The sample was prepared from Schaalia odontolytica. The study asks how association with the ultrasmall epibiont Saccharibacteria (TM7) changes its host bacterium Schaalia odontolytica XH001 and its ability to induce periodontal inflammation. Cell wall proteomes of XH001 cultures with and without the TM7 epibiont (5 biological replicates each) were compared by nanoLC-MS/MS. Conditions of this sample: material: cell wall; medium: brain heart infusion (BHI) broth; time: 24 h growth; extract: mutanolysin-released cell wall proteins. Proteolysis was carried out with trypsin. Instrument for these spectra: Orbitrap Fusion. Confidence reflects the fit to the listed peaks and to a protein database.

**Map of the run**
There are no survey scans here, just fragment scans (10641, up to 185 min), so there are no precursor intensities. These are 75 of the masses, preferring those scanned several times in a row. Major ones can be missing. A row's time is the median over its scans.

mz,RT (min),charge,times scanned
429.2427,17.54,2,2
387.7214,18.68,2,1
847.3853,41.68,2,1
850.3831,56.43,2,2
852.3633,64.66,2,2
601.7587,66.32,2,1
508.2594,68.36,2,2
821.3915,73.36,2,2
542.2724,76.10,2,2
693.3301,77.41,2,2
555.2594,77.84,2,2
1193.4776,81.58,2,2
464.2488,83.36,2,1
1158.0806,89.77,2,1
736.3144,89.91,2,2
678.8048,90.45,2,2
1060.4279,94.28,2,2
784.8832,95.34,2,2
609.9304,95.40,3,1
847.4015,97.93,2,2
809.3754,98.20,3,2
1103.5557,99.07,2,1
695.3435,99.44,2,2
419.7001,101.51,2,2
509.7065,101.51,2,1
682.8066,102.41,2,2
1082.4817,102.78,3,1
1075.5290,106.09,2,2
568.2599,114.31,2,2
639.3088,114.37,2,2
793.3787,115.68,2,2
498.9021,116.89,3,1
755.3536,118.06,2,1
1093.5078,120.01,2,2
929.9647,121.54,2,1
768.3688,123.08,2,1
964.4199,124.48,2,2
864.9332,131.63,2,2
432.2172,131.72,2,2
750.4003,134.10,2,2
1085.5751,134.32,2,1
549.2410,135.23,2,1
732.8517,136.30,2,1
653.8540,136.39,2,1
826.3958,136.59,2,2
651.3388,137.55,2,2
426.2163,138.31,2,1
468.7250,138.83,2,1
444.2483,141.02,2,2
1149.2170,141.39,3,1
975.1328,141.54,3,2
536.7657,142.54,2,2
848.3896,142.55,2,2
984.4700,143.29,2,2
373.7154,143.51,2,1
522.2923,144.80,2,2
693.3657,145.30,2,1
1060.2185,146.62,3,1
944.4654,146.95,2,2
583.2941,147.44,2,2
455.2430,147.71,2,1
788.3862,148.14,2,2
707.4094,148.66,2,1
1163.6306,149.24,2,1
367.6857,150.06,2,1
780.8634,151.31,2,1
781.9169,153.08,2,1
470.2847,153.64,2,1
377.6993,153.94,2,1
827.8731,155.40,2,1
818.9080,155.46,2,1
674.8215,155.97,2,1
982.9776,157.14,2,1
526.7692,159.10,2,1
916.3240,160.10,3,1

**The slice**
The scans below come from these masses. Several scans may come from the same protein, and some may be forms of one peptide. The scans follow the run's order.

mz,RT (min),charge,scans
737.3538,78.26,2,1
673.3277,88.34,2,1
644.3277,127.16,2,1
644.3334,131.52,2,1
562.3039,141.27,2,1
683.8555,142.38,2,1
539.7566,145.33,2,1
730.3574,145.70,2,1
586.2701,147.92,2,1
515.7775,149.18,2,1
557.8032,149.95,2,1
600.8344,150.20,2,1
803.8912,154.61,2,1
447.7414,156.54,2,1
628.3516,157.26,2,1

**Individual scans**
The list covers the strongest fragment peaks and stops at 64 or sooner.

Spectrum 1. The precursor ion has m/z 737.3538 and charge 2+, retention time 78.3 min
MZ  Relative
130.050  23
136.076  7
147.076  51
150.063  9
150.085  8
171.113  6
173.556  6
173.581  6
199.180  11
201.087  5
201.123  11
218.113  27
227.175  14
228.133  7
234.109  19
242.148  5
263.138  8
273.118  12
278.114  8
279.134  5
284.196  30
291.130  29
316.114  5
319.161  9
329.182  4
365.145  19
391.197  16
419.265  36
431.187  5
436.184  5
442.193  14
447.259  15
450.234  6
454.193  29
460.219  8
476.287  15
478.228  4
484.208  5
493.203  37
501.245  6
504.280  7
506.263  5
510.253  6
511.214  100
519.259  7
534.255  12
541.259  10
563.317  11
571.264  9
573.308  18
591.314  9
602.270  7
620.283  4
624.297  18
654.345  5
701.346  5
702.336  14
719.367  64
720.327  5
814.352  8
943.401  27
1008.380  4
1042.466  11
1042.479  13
Candidate peptides:
1) EVGTDPASGEVITAQ (85%)
Interpreted peaks:
130.050: y1-NH3
147.076: y1
201.087: y2-NH3
201.123: a2
218.113: y2
319.161: y3
484.208: b5-H2O
814.352: b9
943.401: b10
1042.466: b11

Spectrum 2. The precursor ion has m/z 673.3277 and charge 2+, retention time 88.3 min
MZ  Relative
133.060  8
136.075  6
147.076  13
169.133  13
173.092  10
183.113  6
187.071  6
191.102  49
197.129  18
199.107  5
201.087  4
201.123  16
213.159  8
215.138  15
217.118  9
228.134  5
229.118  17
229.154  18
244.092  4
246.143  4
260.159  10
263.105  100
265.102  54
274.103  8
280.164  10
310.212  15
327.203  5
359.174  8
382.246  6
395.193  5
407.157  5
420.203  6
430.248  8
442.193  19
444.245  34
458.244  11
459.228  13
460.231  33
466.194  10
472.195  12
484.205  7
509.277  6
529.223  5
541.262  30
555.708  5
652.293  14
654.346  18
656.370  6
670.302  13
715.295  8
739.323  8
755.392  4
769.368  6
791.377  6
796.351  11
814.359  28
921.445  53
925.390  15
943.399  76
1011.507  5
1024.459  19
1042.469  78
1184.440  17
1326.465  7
Compared with scan 1, this peptide measures about 128.05 Da lighter. Shared peaks include that scan's b9, b10 and b11. Moved by the same mass: that scan's y3 to 191.102 (y2 here).
Candidate peptides:
1) EVGTDPASGEVITA (90%)
Interpreted peaks:
173.092: y2-H2O
191.102: y2
201.123: a2
229.118: b2
274.103: internal GTD
442.193: internal PASGE
484.205: b5-H2O
541.262: internal PASGEV
652.293: b7-H2O
670.302: b7
739.323: b8-H2O
796.351: b9-H2O
814.359: b9
925.390: b10-H2O
943.399: b10
1024.459: b11-H2O
1042.469: b11

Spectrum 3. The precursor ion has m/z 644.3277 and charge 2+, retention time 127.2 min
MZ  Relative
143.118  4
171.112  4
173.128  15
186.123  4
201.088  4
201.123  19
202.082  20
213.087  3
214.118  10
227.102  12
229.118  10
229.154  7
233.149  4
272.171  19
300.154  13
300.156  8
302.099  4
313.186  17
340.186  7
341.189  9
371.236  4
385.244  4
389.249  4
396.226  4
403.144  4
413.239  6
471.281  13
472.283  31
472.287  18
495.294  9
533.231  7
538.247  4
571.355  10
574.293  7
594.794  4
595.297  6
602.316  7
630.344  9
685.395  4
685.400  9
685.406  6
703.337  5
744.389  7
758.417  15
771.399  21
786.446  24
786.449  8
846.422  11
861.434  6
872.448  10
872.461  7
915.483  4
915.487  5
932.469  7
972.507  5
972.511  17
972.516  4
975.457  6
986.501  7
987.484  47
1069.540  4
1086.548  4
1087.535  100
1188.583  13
Candidate peptides:
1) VTDGETNVTVPR (99%)
Interpreted peaks:
173.128: a2
201.123: b2
272.171: y2
302.099: internal DGE
371.236: y3
403.144: internal TDGE
472.287: y4
571.355: y5
594.794: y11²⁺
595.297: y11²⁺+i
685.400: y6
786.446: y7
915.487: y8
972.511: y9
1087.535: y10
1188.583: y11

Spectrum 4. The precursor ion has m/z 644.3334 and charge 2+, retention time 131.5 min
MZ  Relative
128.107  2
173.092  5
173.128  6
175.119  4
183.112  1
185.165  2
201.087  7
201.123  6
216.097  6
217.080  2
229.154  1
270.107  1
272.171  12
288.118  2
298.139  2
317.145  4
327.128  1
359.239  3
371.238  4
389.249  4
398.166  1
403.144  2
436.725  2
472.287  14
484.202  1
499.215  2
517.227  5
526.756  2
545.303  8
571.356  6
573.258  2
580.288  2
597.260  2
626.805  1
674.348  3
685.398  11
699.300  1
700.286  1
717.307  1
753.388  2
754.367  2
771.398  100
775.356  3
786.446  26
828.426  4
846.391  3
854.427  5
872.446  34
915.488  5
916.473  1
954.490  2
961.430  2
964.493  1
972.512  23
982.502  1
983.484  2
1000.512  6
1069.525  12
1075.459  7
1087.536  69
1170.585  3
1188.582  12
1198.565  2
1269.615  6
Same precursor as scan 3, but 4 min later. The peaks in common include that scan's y4, y5, y6, y7, y8, y9, y10 and y11.
Candidate peptides:
1) VTDGETNVTVPR (99%)
Interpreted peaks:
173.128: a2
175.119: y1
183.112: b2-H2O
201.123: b2
216.097: internal TN
217.080: internal TD
270.107: internal GET-H2O
272.171: y2
288.118: internal GET
298.139: b3-H2O
371.238: y3
403.144: internal TDGE
472.287: y4
484.202: b5-H2O
571.356: y5
685.398: y6
699.300: b7-H2O
717.307: b7
786.446: y7
915.488: y8
972.512: y9
1069.525: y10-H2O
1087.536: y10
1188.582: y11

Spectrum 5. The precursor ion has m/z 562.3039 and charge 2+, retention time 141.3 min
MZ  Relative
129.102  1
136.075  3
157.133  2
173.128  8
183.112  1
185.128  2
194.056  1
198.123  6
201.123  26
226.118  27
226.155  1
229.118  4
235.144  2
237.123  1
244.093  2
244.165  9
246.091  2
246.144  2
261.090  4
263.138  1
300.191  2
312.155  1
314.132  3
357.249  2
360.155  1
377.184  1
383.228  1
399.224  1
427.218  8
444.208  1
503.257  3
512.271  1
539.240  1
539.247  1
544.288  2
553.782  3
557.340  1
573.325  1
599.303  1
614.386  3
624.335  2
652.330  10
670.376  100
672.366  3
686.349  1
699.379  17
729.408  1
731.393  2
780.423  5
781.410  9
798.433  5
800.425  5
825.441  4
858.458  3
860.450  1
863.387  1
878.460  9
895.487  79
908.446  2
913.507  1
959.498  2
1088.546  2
Candidate peptides:
1) DLPQPSELPK (99%)
Interpreted peaks:
129.102: y1-H2O
198.123: internal PQ-CO
201.123: a2
226.118: internal PQ
226.155: y2-H2O
229.118: b2
244.165: y2
314.132: internal PSE
357.249: y3
427.218: internal PSEL
539.247: internal PQPSE
573.325: y5
652.330: internal PQPSEL
670.376: y6
780.423: y7-H2O
781.410: y7-NH3
798.433: y7
878.460: y8-NH3
895.487: y8

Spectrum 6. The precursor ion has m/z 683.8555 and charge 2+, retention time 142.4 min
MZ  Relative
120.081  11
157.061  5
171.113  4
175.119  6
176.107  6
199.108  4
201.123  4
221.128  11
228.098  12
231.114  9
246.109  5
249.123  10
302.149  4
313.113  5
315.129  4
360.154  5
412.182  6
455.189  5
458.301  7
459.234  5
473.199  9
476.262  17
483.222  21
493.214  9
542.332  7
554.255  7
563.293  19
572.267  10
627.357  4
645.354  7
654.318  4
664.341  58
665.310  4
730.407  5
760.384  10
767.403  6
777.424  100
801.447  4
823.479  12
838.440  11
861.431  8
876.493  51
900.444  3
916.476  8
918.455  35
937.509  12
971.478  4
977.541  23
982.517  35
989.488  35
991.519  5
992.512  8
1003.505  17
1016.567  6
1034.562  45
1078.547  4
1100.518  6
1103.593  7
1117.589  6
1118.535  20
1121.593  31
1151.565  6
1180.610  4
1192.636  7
Candidate peptides:
1) SSASGTVITSPGFR (99%)
Interpreted peaks:
120.081: Imm-F
157.061: b2-H2O
175.119: y1
201.123: internal TV
228.098: b3-H2O
246.109: b3
302.149: internal PGF
315.129: b4-H2O
459.234: y4-NH3
473.199: b6-H2O
476.262: y4
563.293: y5
572.267: b7-H2O
664.341: y6
777.424: y7
876.493: y8
977.541: y9
1034.562: y10
1103.593: y11-H2O
1121.593: y11
1192.636: y12

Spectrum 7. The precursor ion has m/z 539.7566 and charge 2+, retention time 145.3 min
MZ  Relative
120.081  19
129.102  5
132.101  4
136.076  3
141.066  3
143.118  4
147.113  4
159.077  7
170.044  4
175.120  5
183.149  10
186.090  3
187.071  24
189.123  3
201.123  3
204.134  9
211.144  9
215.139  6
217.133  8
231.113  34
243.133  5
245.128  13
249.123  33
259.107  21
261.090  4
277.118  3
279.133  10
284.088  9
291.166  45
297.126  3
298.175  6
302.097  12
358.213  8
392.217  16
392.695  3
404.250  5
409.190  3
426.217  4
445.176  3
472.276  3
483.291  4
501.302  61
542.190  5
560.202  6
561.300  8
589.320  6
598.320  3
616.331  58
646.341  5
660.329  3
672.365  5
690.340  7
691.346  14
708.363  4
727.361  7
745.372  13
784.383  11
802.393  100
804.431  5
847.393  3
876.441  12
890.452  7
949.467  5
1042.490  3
Candidate peptides:
1) EFGEDPISGK (99%)
Interpreted peaks:
120.081: Imm-F
129.102: y1-H2O
147.113: y1
159.077: internal GE-CO
183.149: internal PI-CO
187.071: internal GE
201.123: internal IS
204.134: y2
211.144: internal PI
249.123: a2
259.107: b2-H2O
277.118: b2
284.088: internal GED-H2O
291.166: y3
298.175: internal PIS
302.097: internal GED
392.695: y8-H2O²⁺
404.250: y4
445.176: b4-H2O
483.291: y5-H2O
501.302: y5
560.202: b5-H2O
598.320: y6-H2O
616.331: y6
727.361: y7-H2O
745.372: y7
784.383: y8-H2O
802.393: y8
949.467: y9

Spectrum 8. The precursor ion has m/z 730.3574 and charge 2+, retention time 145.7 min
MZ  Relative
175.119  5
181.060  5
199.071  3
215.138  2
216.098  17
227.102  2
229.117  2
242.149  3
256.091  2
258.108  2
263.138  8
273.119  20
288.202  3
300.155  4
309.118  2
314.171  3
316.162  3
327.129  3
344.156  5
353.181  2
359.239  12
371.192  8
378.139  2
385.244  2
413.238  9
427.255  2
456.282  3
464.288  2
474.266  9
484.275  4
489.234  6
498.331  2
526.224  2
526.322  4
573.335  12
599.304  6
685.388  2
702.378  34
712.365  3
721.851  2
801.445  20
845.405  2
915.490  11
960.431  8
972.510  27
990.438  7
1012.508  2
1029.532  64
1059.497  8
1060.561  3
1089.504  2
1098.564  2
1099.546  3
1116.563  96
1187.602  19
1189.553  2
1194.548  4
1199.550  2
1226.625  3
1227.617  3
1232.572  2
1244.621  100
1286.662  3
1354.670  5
Candidate peptides:
1) SQGASGGNVEVDALR (99%)
Interpreted peaks:
175.119: y1
199.071: b2-NH3
216.098: b2
229.117: internal VE
256.091: b3-NH3
273.119: b3
288.202: y2
300.155: internal DAL
316.162: a4
327.129: b4-NH3
344.156: b4
359.239: y3
474.266: y4
573.335: y5
702.378: y6
721.851: prec-NH3²⁺
801.445: y7
915.490: y8
972.510: y9
1012.508: y10-NH3
1029.532: y10
1099.546: y11-NH3
1116.563: y11
1187.602: y12
1244.621: y13
1354.670: y14-H2O

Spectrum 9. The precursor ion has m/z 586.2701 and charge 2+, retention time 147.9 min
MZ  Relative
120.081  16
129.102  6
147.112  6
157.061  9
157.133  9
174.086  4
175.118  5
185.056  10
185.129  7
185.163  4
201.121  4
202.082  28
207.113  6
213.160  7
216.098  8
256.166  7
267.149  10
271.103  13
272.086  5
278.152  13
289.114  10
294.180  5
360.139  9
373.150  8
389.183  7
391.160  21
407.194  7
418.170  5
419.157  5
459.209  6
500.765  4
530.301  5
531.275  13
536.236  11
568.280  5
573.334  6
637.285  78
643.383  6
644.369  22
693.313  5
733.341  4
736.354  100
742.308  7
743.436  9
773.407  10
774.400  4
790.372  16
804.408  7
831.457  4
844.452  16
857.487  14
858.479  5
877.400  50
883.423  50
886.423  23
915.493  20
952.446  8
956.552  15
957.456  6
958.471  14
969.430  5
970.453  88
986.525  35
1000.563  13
Candidate peptides:
1) SNSFVTEEMK (99%)
Interpreted peaks:
120.081: Imm-F
129.102: y1-H2O
147.112: y1
174.086: a2
185.056: b2-NH3
201.121: internal VT
202.082: b2
271.103: b3-H2O
272.086: b3-NH3
278.152: y2
289.114: b3
360.139: internal TEE
389.183: y3-H2O
407.194: y3
418.170: b4-H2O
419.157: b4-NH3
459.209: internal VTEE
536.236: y4
637.285: y5
736.354: y6
883.423: y7
952.446: y8-H2O
970.453: y8

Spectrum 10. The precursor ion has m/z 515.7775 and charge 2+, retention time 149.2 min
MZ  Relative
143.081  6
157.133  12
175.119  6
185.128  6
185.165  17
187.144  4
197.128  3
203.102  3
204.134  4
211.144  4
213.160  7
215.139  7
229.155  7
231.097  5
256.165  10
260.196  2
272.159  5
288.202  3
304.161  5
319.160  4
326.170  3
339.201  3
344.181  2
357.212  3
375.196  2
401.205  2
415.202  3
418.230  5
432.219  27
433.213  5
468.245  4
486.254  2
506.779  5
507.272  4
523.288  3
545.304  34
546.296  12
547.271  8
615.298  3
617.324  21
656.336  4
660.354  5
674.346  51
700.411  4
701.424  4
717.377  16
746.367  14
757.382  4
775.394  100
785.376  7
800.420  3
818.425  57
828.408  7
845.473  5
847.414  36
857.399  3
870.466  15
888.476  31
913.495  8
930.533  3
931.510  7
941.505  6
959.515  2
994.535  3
Candidate peptides:
1) AALTELGAER (90%)
Interpreted peaks:
143.081: b2
157.133: internal AL-CO
175.119: y1
185.128: internal AL
187.144: internal LT-CO
197.128: internal LT-H2O
203.102: internal TE-CO
215.139: internal LT
231.097: internal TE
256.165: b3
304.161: y2
326.170: internal LTE-H2O
339.201: b4-H2O
344.181: internal LTE
357.212: b4
375.196: y3
401.205: internal TELG
432.219: y4
468.245: b5-H2O
486.254: b5
506.779: prec-H2O²⁺
507.272: prec-NH3²⁺
545.304: y5
656.336: y6-H2O
674.346: y6
757.382: y7-H2O
775.394: y7
870.466: y8-H2O
888.476: y8
941.505: y9-H2O
959.515: y9

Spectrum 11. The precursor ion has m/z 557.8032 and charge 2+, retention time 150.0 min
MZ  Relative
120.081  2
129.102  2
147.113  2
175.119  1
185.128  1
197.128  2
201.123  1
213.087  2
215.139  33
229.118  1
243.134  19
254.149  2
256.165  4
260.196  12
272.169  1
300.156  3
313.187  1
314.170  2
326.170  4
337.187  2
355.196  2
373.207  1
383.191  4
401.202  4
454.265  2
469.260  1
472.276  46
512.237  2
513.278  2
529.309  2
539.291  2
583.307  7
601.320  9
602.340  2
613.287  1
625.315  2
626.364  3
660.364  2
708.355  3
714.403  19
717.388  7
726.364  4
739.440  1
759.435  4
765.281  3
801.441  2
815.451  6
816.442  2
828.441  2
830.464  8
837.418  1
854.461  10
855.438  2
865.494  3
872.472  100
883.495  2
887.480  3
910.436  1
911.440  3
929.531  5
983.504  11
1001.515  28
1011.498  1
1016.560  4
Candidate peptides:
1) LEGTLEPDLK (99%)
Interpreted peaks:
129.102: y1-H2O
147.113: y1
201.123: internal DL-CO
213.087: internal PD
215.139: a2
229.118: internal DL
243.134: b2
260.196: y2
300.156: b3
326.170: internal PDL
373.207: a4
383.191: b4-H2O
401.202: b4
454.265: y4-H2O
472.276: y4
583.307: y5-H2O
601.320: y5
625.315: b6-H2O
714.403: y6
815.451: y7
854.461: y8-H2O
855.438: y8-NH3
872.472: y8
983.504: y9-H2O
1001.515: y9

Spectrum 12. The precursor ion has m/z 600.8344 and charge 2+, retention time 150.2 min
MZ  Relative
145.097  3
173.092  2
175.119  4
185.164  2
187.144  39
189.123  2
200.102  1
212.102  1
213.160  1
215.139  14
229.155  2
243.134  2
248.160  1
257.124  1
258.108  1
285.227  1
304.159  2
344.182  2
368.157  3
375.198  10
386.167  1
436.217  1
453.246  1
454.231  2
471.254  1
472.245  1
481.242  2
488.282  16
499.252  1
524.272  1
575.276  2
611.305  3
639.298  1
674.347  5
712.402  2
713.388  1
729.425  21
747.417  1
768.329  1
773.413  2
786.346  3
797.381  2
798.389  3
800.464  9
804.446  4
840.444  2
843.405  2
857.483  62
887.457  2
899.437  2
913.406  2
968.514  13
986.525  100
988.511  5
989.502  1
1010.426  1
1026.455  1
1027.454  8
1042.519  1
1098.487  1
Candidate peptides:
1) TLEGAQIIAER (99%)
Interpreted peaks:
175.119: y1
187.144: a2
200.102: internal AQ
215.139: b2
243.134: internal LE
257.124: internal GAQ
258.108: internal EGA
304.159: y2
344.182: b3
375.198: y3
386.167: internal EGAQ
454.231: b5-H2O
471.254: y4-NH3
472.245: b5
488.282: y4
712.402: y6-NH3
713.388: b7
729.425: y6
800.464: y7
857.483: y8
968.514: y9-H2O
986.525: y9

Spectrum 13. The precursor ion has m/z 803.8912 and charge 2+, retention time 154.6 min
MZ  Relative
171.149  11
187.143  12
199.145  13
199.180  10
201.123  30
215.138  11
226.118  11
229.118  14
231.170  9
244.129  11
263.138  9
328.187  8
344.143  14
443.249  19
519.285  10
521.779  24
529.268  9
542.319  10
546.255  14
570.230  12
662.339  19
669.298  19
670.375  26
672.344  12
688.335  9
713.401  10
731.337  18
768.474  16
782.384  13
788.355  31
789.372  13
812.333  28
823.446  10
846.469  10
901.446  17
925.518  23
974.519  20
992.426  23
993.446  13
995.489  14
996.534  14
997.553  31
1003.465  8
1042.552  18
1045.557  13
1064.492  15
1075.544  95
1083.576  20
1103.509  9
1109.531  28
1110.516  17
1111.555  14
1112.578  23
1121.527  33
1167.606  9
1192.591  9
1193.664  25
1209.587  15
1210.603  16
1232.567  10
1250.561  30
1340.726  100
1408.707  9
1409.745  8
Candidate peptides:
1) AATIEGYLGPDYHVT (99%)
Interpreted peaks:
201.123: y2-H2O
226.118: b3-H2O
244.129: b3
688.335: b7-H2O
731.337: y6
788.355: y7
901.446: y8
1064.492: y9
1103.509: y10-H2O
1121.527: y10
1232.567: y11-H2O
1250.561: y11

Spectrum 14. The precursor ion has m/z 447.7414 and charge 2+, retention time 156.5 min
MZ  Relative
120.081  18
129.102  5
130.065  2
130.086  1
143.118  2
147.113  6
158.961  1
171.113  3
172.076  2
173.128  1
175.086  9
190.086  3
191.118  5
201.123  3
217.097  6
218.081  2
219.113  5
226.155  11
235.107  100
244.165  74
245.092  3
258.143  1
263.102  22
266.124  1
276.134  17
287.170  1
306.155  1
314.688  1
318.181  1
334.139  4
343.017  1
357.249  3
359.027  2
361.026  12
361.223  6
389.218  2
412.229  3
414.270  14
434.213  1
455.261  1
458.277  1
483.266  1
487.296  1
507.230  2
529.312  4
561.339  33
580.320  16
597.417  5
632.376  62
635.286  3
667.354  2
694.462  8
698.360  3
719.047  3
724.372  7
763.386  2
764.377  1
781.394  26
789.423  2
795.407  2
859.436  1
Candidate peptides:
1) DFAFGLPK (99%)
Interpreted peaks:
120.081: Imm-F
129.102: y1-H2O
130.086: y1-NH3
143.118: internal GL-CO
147.113: y1
171.113: internal GL
191.118: internal FA-CO
219.113: internal FA
226.155: y2-H2O
235.107: a2
244.165: y2
245.092: b2-H2O
263.102: b2
276.134: internal AFG
318.181: internal FGL
334.139: b3
357.249: y3
389.218: internal AFGL
414.270: y4
561.339: y5
632.376: y6

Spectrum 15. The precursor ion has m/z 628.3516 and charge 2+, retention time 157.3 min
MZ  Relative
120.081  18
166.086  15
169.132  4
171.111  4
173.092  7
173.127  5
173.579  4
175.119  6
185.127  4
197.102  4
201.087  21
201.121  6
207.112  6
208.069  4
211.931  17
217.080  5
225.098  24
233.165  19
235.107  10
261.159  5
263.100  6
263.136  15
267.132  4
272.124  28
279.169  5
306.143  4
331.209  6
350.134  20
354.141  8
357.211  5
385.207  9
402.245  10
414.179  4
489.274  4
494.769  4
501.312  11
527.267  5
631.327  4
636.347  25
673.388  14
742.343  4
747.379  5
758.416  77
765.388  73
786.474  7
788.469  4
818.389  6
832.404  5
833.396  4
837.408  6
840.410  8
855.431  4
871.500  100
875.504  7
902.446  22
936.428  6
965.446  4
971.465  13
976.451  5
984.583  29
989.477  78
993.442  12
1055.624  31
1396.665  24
Candidate peptides:
1) AEALLEQVAGVR (99%)
Interpreted peaks:
173.092: a2
175.119: y1
201.087: b2
272.124: b3
331.209: y3
357.211: a4
385.207: b4
402.245: y4
501.312: y5
758.416: y7
871.500: y8
984.583: y9
1055.624: y10

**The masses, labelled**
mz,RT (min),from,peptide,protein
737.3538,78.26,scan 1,EVGTDPASGEVITAQ,topA
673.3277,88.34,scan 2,EVGTDPASGEVITA,topA
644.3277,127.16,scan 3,VTDGETNVTVPR,topA
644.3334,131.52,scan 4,VTDGETNVTVPR,topA
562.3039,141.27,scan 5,DLPQPSELPK,topA
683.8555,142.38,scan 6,SSASGTVITSPGFR,topA
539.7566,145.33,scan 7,EFGEDPISGK,topA
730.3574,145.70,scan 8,SQGASGGNVEVDALR,glyA
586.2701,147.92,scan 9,SNSFVTEEMK,Adenine deaminase (A0A0V8RT02)
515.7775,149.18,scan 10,AALTELGAER,Adenine deaminase (A0A0V8RT02)
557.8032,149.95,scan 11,LEGTLEPDLK,Adenine deaminase (A0A0V8RT02)
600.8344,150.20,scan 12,TLEGAQIIAER,glyA
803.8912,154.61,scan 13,AATIEGYLGPDYHVT,topA
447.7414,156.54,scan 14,DFAFGLPK,Adenine deaminase (A0A0V8RT02)
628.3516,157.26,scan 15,AEALLEQVAGVR,aroC

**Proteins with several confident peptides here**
- Scans 1, 2, 3, 4, 5, 6, 7 and 13: 7 peptides of DNA topoisomerase 1 (topA, A0A0V8RZH2). These scans cover residues 15-29, 37-46, 438-451, 752-766, 818-827 and 840-851 of its 914 residues.
- Scans 8 and 12: 2 peptides of Serine hydroxymethyltransferase (glyA, A0A0V8RXU4). These scans cover residues 292-302 and 397-411 of its 427 residues.
- Scans 9, 10, 11 and 14: 4 peptides of Adenine deaminase (APY09_06525, A0A0V8RT02). These scans cover residues 8-15, 22-31, 212-221 and 251-260 of its 338 residues.